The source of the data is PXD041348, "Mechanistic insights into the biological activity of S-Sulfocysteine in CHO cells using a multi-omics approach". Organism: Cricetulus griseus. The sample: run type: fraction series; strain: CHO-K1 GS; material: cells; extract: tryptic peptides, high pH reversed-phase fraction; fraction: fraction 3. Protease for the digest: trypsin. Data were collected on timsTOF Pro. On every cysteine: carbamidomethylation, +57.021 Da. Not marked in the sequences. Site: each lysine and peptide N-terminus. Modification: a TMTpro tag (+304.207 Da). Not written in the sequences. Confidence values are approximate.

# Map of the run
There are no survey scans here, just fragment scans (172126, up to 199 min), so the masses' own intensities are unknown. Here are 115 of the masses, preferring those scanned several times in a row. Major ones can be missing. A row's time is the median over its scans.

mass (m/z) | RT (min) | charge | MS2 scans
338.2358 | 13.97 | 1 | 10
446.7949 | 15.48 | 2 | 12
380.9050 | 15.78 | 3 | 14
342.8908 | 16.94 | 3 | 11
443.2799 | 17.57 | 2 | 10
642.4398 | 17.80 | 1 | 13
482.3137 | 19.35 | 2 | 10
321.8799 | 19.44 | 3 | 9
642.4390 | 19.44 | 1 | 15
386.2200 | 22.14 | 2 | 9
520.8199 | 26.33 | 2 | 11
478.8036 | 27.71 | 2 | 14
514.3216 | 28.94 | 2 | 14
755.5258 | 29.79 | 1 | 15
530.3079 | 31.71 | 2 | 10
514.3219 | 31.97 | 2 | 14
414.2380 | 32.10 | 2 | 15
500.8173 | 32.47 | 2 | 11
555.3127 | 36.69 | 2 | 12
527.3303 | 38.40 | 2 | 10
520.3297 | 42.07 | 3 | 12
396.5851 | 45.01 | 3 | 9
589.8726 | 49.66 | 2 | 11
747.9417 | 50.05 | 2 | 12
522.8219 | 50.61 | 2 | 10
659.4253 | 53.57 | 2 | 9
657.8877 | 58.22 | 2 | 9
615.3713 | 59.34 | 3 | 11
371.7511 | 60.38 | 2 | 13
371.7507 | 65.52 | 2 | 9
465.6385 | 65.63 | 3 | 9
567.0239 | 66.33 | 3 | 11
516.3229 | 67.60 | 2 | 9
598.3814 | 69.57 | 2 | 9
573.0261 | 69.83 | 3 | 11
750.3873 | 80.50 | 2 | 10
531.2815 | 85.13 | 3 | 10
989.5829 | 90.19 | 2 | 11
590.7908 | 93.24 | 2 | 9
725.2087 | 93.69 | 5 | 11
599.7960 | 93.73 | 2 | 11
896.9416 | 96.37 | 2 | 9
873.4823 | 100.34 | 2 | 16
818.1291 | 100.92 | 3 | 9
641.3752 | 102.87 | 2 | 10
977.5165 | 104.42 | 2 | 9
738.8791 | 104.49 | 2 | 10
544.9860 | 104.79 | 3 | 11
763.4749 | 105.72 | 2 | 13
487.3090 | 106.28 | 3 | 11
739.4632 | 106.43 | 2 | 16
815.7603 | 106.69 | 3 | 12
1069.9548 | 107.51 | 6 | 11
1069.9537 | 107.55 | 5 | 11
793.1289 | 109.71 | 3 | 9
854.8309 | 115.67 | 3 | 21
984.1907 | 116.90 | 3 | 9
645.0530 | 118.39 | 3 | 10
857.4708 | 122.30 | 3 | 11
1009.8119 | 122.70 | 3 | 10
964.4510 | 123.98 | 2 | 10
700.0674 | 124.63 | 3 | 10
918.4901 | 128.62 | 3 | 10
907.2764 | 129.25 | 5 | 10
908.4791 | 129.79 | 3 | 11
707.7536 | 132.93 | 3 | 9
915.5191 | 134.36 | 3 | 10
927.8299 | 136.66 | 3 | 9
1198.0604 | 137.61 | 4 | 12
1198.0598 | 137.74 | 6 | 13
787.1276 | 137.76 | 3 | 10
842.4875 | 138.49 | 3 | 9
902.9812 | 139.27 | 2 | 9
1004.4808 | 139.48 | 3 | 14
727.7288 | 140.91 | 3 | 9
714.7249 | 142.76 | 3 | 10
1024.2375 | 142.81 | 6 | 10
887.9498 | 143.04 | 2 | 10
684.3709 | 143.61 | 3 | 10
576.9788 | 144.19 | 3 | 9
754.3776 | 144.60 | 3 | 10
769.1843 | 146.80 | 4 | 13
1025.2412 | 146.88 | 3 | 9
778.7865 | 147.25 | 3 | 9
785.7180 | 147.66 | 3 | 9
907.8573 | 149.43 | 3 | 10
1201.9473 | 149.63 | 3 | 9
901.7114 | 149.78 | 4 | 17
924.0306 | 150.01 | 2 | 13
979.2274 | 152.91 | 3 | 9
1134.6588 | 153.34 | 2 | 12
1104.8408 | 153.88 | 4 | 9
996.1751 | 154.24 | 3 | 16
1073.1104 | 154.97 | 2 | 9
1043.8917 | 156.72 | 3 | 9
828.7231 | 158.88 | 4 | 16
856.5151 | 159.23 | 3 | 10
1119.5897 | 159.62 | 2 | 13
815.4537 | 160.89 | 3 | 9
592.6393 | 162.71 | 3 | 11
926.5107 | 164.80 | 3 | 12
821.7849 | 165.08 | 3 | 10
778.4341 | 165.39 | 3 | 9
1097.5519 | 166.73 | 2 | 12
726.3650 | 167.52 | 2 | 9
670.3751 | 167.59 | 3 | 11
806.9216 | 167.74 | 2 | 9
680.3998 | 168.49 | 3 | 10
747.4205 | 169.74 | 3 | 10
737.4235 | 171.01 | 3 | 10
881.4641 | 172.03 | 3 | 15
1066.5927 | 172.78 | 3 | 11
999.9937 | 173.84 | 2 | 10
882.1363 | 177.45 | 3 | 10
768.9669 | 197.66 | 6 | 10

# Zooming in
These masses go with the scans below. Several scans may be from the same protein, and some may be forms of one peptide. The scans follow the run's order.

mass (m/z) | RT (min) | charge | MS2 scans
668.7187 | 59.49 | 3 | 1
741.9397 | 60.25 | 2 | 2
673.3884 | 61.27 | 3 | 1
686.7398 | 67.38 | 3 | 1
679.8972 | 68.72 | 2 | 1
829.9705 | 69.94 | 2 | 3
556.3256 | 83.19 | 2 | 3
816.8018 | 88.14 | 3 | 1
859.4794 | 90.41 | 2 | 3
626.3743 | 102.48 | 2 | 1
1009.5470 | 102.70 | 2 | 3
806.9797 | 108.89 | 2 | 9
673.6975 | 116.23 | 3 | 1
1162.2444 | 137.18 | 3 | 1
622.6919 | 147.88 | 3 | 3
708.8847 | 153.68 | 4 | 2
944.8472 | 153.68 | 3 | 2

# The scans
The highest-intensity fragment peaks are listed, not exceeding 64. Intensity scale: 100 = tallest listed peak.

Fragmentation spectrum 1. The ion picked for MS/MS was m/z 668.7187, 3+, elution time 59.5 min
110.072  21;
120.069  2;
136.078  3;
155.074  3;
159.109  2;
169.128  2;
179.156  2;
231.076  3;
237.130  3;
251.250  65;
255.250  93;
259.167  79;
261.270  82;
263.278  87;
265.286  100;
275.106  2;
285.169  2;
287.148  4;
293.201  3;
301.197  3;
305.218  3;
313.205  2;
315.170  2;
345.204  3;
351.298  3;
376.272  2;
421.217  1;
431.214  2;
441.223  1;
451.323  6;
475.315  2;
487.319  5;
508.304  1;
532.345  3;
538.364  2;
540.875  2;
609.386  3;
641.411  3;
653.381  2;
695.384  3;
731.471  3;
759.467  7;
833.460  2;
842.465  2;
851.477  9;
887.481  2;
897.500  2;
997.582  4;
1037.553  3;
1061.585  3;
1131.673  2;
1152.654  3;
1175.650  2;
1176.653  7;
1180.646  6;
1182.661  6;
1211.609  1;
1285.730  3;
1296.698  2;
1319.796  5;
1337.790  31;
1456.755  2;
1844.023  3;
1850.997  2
Top hit: VAQGVHTGVNQASK - 0.90
Explained peaks:
110.072 → imm. H
451.323 → y1
475.315 → b2
609.386 → y3
731.471 → a5
759.467 → b5
851.477 → y5
997.582 → b7
1037.553 → b8-NH3

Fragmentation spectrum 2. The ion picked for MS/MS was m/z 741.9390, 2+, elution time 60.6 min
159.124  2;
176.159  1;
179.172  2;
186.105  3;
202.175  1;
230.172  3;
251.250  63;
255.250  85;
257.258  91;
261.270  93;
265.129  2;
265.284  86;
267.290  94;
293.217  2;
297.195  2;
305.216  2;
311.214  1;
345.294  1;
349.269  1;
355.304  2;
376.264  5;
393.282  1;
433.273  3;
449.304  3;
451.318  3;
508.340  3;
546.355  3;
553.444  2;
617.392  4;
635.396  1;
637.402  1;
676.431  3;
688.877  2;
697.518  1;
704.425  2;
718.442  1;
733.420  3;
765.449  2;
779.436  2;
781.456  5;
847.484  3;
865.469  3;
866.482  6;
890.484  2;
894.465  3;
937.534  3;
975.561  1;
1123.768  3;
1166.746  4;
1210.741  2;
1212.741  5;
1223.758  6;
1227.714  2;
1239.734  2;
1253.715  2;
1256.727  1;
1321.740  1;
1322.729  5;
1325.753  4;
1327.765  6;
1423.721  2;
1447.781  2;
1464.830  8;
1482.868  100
Top hit: QLATEQGK - 0.90
Explained peaks:
305.216 → tag ion
433.273 → b1
451.318 → y1
508.340 → y2
546.355 → b2
617.392 → b3
718.442 → b4
733.420 → parent-NH3^2
765.449 → y4
847.484 → b5
866.482 → y5
937.534 → y6
975.561 → b6
1482.868 → parent

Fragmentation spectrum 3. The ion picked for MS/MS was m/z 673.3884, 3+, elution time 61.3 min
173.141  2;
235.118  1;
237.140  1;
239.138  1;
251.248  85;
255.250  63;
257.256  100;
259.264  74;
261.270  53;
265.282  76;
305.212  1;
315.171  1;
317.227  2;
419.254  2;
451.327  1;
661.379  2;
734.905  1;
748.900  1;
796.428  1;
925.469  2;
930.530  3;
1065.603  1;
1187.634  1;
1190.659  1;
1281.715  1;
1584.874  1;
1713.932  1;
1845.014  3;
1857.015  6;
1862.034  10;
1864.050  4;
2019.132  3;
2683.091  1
Top hit: NIEKECNAK - 0.90
Explained peaks:
305.212 → tag ion
419.254 → b1
661.379 → b3
734.905 → y7-H2O^2
748.900 → b7^2
796.428 → y4
925.469 → y5

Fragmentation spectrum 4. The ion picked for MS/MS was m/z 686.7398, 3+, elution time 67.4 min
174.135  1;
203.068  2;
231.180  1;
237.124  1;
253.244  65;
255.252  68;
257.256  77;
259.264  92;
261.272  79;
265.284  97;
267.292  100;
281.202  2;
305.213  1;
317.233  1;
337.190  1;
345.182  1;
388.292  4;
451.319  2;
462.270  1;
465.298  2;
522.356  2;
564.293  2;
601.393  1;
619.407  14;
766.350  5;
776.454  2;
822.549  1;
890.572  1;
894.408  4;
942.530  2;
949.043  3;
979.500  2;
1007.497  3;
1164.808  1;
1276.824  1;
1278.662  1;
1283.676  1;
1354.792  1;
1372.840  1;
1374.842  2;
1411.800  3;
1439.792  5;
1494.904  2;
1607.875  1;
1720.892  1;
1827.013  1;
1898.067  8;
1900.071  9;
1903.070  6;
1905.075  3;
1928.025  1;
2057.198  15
Top hit: GSDSDQLKPAK - 0.90
Explained peaks:
305.213 → tag ion
451.319 → y1
522.356 → y2
564.293 → b3
601.393 → y3-H2O
619.407 → y3
766.350 → b5
894.408 → b6
979.500 → a7
1007.497 → b7
1411.800 → a8
1439.792 → b8
1494.904 → y8
1607.875 → b10

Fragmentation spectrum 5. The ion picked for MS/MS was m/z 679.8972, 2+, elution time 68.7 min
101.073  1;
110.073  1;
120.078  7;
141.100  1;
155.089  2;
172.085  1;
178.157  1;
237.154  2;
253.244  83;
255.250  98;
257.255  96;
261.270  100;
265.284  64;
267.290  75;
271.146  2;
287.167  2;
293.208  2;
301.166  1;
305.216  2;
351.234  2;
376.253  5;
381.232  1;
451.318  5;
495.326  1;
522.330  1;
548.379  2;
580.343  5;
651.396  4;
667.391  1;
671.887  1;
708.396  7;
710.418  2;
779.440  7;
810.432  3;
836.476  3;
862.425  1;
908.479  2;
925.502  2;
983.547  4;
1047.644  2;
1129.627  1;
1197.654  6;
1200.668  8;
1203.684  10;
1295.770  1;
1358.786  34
Top hit: AFGQAEK - 0.85
Explained peaks:
120.078 → imm. F
305.216 → tag ion
376.253 → b1
381.232 → y4-H2O^2
451.318 → y1
495.326 → a2
580.343 → b3
651.396 → y3
708.396 → b4
779.440 → b5
836.476 → y5
908.479 → b6
983.547 → y6
1358.786 → parent

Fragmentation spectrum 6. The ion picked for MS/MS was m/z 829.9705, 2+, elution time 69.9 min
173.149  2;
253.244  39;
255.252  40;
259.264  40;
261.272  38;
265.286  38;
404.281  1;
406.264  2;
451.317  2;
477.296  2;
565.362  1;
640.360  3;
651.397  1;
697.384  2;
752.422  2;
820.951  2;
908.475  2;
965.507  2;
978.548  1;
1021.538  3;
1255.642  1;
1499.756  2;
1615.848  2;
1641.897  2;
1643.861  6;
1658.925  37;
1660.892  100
Top hit: VNYAAGQAEK - 0.90
Explained peaks:
404.281 → b1
451.317 → y1
651.397 → y3
752.422 → b4
978.548 → y7
1255.642 → y9
1658.925 → parent
Further peaks fit a co-eluting peptide: TAYGPNGMNK (2+), giving b2 477.296, y2 565.362, b3 640.360, b4 697.384, b6 908.475, y7 1021.538

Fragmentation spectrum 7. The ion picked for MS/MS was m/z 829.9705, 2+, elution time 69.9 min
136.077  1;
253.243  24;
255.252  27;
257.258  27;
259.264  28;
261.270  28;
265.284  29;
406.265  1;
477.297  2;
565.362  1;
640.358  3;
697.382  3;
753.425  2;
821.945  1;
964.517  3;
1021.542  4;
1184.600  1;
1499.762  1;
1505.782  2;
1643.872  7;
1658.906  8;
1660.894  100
Top hit: VNYAAGQAEK - 0.60
Explained peaks:
136.077 → imm. Y
Further peaks fit a co-eluting peptide: TAYGPNGMNK (2+), giving b2 477.297, y2 565.362, b3 640.358, b4 697.382, y4 753.425, y6 964.517, y7 1021.542, y8 1184.600

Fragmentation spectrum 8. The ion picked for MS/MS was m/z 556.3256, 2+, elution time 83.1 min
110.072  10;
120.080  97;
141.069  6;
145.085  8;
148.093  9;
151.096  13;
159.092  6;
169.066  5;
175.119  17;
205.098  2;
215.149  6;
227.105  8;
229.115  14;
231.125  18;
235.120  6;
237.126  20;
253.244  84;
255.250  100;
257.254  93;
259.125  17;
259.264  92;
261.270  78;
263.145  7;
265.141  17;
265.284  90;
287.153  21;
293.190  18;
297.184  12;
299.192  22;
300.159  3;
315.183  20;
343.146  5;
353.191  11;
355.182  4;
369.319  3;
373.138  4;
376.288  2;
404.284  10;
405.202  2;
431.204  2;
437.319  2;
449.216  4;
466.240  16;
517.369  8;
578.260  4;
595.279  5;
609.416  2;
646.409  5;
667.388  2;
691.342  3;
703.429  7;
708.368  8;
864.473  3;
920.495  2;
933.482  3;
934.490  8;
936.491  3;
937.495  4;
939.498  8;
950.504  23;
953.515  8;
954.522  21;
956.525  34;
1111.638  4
Top hit: VIEGFSR - 0.98
Explained peaks:
120.080 → imm. F
175.119 → y1
376.288 → a1
404.284 → b1
449.216 → y4-NH3
466.240 → y4
517.369 → b2
578.260 → y5-NH3
595.279 → y5
646.409 → b3
691.342 → y6-NH3
703.429 → b4
708.368 → y6
1111.638 → parent

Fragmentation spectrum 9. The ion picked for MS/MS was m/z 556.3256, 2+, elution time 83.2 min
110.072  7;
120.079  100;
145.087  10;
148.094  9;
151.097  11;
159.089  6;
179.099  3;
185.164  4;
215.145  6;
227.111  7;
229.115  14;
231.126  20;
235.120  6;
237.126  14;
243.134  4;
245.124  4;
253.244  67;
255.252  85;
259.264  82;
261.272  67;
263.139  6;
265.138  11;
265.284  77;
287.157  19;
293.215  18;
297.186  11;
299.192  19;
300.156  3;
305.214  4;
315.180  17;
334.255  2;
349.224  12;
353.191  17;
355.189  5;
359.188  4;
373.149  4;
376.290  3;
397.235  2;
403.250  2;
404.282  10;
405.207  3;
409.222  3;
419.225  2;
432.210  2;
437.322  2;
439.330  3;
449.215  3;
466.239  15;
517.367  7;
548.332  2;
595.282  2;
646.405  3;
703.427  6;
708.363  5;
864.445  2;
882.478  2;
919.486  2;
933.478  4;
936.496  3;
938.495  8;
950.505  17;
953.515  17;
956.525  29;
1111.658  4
The same precursor as scan 8 and at about the same time. The peaks in common include that scan's b1, b2, b3, b4, y4, y5 and y6.
Top hit: VIEGFSR - 0.90
Explained peaks:
120.079 → imm. F
245.124 → y2-NH3
305.214 → tag ion
376.290 → a1
404.282 → b1
409.222 → y3
449.215 → y4-NH3
466.239 → y4
517.367 → b2
595.282 → y5
646.405 → b3
703.427 → b4
708.363 → y6

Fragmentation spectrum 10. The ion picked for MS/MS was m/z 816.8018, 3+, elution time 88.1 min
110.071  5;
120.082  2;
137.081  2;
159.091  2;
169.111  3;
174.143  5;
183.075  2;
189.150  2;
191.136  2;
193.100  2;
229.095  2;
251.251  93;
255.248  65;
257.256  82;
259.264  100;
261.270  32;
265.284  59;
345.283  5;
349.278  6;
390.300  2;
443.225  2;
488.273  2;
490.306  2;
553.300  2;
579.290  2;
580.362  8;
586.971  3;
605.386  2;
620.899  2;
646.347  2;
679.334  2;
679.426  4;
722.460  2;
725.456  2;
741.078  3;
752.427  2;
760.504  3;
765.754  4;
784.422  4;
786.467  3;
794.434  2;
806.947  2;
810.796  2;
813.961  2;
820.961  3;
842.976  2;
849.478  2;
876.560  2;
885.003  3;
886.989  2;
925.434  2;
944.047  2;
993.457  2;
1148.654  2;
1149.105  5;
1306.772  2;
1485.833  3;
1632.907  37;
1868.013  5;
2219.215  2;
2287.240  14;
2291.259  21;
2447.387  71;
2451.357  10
Top hit: VNYAAGQAEKEVEK - 0.90
Explained peaks:
580.362 → y2
620.899 → y5^2
679.426 → y3
752.427 → b4
810.796 → parent-H2O^3
820.961 → b10^2

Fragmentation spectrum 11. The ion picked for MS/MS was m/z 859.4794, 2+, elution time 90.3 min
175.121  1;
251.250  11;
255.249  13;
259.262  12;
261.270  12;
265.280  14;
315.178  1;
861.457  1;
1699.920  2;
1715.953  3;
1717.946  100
Top hit: ALEGINNGITQAGR - 0.60
Explained peaks:
175.121 → y1
1717.946 → parent

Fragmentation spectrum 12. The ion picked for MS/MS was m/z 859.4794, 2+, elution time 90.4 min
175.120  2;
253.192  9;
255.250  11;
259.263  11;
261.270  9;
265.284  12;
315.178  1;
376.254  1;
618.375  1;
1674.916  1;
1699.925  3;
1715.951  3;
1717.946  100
Top hit: ALEGINNGITQAGR - 0.60
Explained peaks:
175.120 → y1
376.254 → b1
618.375 → b3
1717.946 → parent

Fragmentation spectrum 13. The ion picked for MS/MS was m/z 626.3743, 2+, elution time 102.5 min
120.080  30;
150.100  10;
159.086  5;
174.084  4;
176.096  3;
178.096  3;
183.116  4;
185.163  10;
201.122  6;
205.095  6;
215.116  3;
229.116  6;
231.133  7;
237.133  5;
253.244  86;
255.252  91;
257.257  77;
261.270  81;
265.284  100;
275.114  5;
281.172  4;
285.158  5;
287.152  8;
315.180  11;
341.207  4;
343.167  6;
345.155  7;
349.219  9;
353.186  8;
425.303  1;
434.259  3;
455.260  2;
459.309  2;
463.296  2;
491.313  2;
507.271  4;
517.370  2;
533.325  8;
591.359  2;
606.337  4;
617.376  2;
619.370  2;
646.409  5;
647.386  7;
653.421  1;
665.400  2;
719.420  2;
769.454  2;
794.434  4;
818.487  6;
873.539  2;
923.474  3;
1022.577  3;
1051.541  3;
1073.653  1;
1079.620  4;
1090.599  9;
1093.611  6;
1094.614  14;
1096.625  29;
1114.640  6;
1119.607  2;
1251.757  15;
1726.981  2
Top hit: EVLVAGFGR - 0.70
Explained peaks:
120.080 → imm. F
215.116 → y2-NH3
434.259 → b1
507.271 → y5
533.325 → b2
606.337 → y6
617.376 → parent-H2O^2
646.409 → b3
719.420 → y7
818.487 → y8
873.539 → b6

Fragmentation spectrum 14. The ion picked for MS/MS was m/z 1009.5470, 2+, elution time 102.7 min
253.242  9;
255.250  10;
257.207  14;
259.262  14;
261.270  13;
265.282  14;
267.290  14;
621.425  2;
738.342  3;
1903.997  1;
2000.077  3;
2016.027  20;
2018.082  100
Top hit: ASCDPQTYGIGLK - 0.60
Explained peaks:
621.425 → y3
738.342 → b4
2018.082 → parent

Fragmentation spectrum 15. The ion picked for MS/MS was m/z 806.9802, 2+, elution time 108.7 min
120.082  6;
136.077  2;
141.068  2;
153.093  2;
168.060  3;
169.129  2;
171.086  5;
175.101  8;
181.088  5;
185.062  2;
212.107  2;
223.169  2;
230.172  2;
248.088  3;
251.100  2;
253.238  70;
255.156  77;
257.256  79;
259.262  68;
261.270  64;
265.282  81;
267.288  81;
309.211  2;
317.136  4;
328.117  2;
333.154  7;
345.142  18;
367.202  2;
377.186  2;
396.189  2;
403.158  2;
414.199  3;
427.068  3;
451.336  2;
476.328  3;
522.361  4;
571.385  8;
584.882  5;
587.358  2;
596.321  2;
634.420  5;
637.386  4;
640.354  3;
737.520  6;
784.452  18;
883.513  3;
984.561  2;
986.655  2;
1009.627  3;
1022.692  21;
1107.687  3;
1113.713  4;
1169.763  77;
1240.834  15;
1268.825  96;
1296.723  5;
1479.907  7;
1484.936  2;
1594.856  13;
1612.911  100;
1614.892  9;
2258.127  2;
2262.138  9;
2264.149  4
Top hit: KITAFVPND - 0.99
Explained peaks:
120.082 → imm. F
248.088 → y2
328.117 → y3-NH3
345.142 → y3
737.520 → b1
1022.692 → b4
1169.763 → b5
1240.834 → a6
1268.825 → b6
1479.907 → b8

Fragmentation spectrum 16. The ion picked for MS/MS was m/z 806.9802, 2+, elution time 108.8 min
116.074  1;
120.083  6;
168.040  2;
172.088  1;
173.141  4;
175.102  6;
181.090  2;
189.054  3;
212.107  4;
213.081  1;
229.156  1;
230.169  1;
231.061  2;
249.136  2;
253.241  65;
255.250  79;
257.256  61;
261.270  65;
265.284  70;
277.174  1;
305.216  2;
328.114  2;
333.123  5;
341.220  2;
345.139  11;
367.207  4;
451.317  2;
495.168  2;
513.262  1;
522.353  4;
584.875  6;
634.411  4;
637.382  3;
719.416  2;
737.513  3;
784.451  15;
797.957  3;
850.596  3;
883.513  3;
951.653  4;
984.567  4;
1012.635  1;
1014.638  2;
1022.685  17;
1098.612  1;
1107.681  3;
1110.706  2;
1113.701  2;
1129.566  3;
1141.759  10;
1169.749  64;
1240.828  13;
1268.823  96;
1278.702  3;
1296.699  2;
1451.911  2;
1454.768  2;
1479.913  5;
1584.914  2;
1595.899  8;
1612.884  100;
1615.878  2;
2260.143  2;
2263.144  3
Same precursor as scan 15 and at about the same time. Recurring here: scan 15's b1, b4, b5, b6, b8 and y3.
Top hit: KITAFVPND - 0.99
Explained peaks:
231.061 → y2-NH3
305.216 → tag ion
328.114 → y3-NH3
345.139 → y3
737.513 → b1
850.596 → b2
951.653 → b3
1022.685 → b4
1141.759 → a5
1169.749 → b5
1240.828 → a6
1268.823 → b6
1451.911 → a8
1479.913 → b8

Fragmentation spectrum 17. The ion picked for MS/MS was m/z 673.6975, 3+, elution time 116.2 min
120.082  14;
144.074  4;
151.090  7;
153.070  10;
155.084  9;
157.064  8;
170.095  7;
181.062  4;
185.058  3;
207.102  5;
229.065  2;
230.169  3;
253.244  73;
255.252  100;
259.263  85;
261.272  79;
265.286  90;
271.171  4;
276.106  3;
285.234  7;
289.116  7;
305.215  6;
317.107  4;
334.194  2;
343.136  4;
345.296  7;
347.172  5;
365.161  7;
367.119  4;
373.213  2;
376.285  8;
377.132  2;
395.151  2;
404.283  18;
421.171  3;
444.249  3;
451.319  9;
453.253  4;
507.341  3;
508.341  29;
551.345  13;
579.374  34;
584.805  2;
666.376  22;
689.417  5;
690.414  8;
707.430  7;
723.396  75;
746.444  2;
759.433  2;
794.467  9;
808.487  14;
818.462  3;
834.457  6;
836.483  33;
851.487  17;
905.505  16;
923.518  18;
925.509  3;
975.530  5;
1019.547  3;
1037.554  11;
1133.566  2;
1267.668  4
Top hit: VFDGLSNMGSQAGK - 0.99
Explained peaks:
120.082 → imm. F
305.215 → tag ion
376.285 → a1
404.283 → b1
451.319 → y1
508.341 → y2
551.345 → b2
579.374 → y3
666.376 → b3
690.414 → y4-NH3
707.430 → y4
723.396 → b4
794.467 → y5
808.487 → a5
818.462 → b5-H2O
834.457 → y6-NH3
836.483 → b5
851.487 → y6
905.505 → b6-H2O
923.518 → b6
1019.547 → b7-H2O
1037.554 → b7

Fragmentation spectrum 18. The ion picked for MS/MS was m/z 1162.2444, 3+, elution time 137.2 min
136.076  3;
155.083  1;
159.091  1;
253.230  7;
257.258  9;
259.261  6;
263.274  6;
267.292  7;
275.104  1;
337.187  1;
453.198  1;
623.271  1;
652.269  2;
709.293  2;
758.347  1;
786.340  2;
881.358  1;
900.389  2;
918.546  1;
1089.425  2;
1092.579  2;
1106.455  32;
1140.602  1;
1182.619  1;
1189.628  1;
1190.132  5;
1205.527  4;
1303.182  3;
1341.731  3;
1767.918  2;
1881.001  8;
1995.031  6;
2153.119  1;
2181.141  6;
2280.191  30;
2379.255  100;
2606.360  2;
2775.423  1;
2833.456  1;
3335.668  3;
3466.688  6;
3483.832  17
Top hit: TCDIKDPSQNINWVVPEGGGGPAYNGM - 0.90
Explained peaks:
136.076 → imm. Y
155.083 → internal GP
159.091 → imm. W
652.269 → y6
709.293 → y7
1089.425 → y12-NH3
1106.455 → y12
1140.602 → b14^2
1190.132 → b15^2
1205.527 → y13
1303.182 → b17^2
1341.731 → b6
1767.918 → b10
1881.001 → b11
1995.031 → b12
2153.119 → a13
2181.141 → b13
2280.191 → b14
2379.255 → b15
2833.456 → b21
3335.668 → b26

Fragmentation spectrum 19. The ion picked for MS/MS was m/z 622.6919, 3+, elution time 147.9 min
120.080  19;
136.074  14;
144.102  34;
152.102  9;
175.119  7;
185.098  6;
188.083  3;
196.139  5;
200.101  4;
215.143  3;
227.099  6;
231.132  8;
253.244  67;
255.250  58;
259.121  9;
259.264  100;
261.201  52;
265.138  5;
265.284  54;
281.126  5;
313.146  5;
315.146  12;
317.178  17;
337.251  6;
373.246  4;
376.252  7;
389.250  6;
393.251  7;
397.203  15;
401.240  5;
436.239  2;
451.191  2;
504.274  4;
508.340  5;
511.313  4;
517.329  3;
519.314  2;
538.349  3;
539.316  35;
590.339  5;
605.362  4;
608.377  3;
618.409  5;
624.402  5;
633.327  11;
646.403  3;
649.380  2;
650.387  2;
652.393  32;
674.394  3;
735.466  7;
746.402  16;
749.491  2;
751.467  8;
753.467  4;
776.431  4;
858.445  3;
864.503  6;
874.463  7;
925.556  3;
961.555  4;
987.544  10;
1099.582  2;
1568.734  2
Top hit: AYIVQLQIEDLTR - 0.99
Explained peaks:
136.074 → imm. Y
175.119 → y1
376.252 → b1
389.250 → y3
504.274 → y4
511.313 → a2
539.316 → b2
624.402 → a3
633.327 → y5
652.393 → b3
746.402 → y6
751.467 → b4
874.463 → y7
987.544 → y8

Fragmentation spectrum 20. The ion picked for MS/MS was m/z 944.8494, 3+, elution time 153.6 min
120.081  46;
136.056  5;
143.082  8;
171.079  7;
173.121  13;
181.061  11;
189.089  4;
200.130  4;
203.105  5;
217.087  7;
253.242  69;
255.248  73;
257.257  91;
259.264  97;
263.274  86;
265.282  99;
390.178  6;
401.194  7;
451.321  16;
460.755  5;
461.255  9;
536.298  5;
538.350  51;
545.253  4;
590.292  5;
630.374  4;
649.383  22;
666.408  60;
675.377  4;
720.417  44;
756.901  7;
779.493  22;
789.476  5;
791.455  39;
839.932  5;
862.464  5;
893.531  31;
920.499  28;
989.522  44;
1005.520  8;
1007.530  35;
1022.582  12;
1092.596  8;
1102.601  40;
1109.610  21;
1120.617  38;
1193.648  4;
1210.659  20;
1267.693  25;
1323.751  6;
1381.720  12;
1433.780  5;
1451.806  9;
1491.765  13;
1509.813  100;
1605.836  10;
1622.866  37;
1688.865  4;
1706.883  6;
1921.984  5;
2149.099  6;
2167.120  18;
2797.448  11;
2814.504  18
Top hit: SGSLAAESIFNQLTSENLQSK - 0.99
Explained peaks:
120.081 → imm. F
143.082 → internal AA
390.178 → internal FNQ
451.321 → y1
536.298 → b3
538.350 → y2
649.383 → b4
666.408 → y3
720.417 → b5
779.493 → y4
791.455 → b6
893.531 → y5
920.499 → b7
989.522 → b8-H2O
1007.530 → b8
1022.582 → y6
1102.601 → b9-H2O
1109.610 → y7
1120.617 → b9
1210.659 → y8
1267.693 → b10
1323.751 → y9
1381.720 → b11
1433.780 → y10-H2O
1451.806 → y10
1491.765 → b12-H2O
1605.836 → b13-NH3
1622.866 → b13
1706.883 → b14-NH3
1921.984 → b16-H2O
2149.099 → b18-H2O
2167.120 → b18

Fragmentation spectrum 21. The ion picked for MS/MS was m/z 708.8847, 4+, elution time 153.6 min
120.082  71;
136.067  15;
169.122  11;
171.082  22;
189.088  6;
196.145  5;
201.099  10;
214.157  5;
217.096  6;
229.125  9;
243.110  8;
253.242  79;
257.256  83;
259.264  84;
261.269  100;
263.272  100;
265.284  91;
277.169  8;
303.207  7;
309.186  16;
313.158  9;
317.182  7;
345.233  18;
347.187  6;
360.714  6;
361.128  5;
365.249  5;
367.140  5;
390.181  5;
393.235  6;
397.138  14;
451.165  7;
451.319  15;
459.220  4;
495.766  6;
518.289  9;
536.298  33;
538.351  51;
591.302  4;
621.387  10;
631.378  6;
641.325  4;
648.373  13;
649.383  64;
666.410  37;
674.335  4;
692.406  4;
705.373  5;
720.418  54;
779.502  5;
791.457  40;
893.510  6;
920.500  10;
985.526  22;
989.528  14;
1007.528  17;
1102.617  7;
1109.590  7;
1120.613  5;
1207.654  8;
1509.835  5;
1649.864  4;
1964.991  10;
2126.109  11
The same neutral mass as scan 20, in a different charge state and at about the same time. Shared peaks include scan 20's b5, b6, b7, b8, b9, y1, y2 and y3.
Top hit: SGSLAAESIFNQLTSENLQSK - 0.99
Explained peaks:
120.082 → imm. F
451.319 → y1
518.289 → b3-H2O
536.298 → b3
538.351 → y2
621.387 → a4
631.378 → b4-H2O
649.383 → b4
666.410 → y3
720.418 → b5
791.457 → b6
920.500 → b7
989.528 → b8-H2O
1007.528 → b8
1120.613 → b9

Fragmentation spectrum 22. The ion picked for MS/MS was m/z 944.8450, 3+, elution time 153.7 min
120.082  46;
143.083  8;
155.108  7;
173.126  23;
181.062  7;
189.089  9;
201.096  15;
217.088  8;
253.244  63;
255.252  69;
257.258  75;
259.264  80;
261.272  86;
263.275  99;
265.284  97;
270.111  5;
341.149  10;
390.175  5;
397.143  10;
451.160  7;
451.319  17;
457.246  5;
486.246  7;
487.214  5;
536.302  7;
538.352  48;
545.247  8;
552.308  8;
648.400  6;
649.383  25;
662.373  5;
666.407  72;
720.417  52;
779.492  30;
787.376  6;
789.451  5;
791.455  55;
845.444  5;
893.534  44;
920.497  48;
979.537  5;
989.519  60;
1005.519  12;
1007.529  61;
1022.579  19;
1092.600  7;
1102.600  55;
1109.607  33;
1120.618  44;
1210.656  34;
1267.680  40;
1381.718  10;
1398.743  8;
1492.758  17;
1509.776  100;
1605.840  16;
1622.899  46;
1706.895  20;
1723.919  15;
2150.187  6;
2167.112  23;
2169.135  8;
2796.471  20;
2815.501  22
Same neutral mass as scan 21, at another charge and at about the same time. The peaks in common include that scan's b5, b6, b7, b8, b9, y1, y2 and y3.
Top hit: SGSLAAESIFNQLTSENLQSK - 0.99
Explained peaks:
120.082 → imm. F
390.175 → internal FNQ
451.319 → y1
536.302 → b3
538.352 → y2
648.400 → y3-H2O
649.383 → b4
662.373 → y9^2
666.407 → y3
720.417 → b5
779.492 → y4
791.455 → b6
893.534 → y5
920.497 → b7
979.537 → a8
989.519 → b8-H2O
1007.529 → b8
1022.579 → y6
1102.600 → b9-H2O
1109.607 → y7
1120.618 → b9
1210.656 → y8
1267.680 → b10
1381.718 → b11
1492.758 → b12-NH3
1509.776 → b12
1605.840 → b13-NH3
1706.895 → b14-NH3
1723.919 → b14
2167.112 → b18

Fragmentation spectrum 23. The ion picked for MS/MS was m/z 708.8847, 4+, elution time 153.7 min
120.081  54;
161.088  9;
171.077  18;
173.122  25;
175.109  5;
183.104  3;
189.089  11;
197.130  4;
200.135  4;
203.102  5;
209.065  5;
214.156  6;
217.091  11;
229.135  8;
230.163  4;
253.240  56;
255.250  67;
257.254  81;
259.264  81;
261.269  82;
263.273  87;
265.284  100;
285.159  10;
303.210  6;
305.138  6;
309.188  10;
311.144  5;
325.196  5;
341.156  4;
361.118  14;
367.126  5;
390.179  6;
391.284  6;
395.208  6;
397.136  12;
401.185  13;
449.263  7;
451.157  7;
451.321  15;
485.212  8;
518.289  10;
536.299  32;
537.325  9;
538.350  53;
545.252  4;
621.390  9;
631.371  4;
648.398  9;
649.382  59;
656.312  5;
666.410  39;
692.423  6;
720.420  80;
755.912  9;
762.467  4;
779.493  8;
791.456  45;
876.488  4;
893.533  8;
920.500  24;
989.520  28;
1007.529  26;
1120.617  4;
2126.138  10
Same precursor as scan 21 and at about the same time. Shared peaks include that scan's b5, b6, b7, b8, b9, y1, y2 and y3.
Top hit: SGSLAAESIFNQLTSENLQSK - 0.99
Explained peaks:
120.081 → imm. F
325.196 → y3-NH3^2
390.179 → internal FNQ
449.263 → b2
451.321 → y1
518.289 → b3-H2O
536.299 → b3
538.350 → y2
621.390 → a4
631.371 → b4-H2O
648.398 → y3-H2O
649.382 → b4
666.410 → y3
692.423 → a5
720.420 → b5
762.467 → y4-NH3
779.493 → y4
791.456 → b6
893.533 → y5
920.500 → b7
989.520 → b8-H2O
1007.529 → b8
1120.617 → b9

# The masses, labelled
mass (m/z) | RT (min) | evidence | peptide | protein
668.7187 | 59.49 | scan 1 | VAQGVHTGVNQASK | Suprabasin (G3HPT8)
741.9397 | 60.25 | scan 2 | QLATEQGK | Etfdh
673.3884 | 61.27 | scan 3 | NIEKECNAK | Sf1
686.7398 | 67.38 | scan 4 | GSDSDQLKPAK | Etfdh
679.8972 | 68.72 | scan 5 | AFGQAEK | Suprabasin (G3HPT8)
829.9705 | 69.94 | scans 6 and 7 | VNYAAGQAEK | Suprabasin (G3HPT8)
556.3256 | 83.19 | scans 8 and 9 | VIEGFSR | Suprabasin (G3HPT8)
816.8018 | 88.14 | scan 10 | VNYAAGQAEKEVEK | Suprabasin (G3HPT8)
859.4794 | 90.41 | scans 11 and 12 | ALEGINNGITQAGR (uncertain) | Suprabasin (G3HPT8), if the peptide is right
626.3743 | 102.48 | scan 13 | EVLVAGFGR (uncertain) | Rps23, if the peptide is right
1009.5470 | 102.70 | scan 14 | ASCDPQTYGIGLK (uncertain) | Etfdh, if the peptide is right
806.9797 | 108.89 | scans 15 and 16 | KITAFVPND | Rps23
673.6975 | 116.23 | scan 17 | VFDGLSNMGSQAGK | Suprabasin (G3HPT8)
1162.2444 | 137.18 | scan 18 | TCDIKDPSQNINWVVPEGGGGPAYNGM | Etfdh
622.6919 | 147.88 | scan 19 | AYIVQLQIEDLTR | Sf1
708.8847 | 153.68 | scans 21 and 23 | SGSLAAESIFNQLTSENLQSK | Etfdh
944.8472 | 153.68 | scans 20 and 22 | SGSLAAESIFNQLTSENLQSK | Etfdh

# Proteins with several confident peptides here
- Scans 1, 5, 6, 8, 9, 10 and 17: 6 peptides of Suprabasin (I79_012808, G3HPT8). These scans cover residues 32-38, 68-81, 202-208, 469-482 and 509-522 of its 608 residues. Scans 7, 11 and 12 may belong here too.
- Scans 2, 4, 18, 20, 21, 22 and 23: 4 peptides of Electron transfer flavoprotein-ubiquinone oxidoreductase (Etfdh, A0A8C2N3Y3). These scans cover residues 89-96, 406-426, 490-500 and 591-617 of its 617 residues. Scan 14 may belong here too.
- Scans 3 and 19: 2 peptides of Splicing factor 1 (Sf1, A0A8C2QCZ3). These scans cover residues 50-62 and 165-173 of its 652 residues.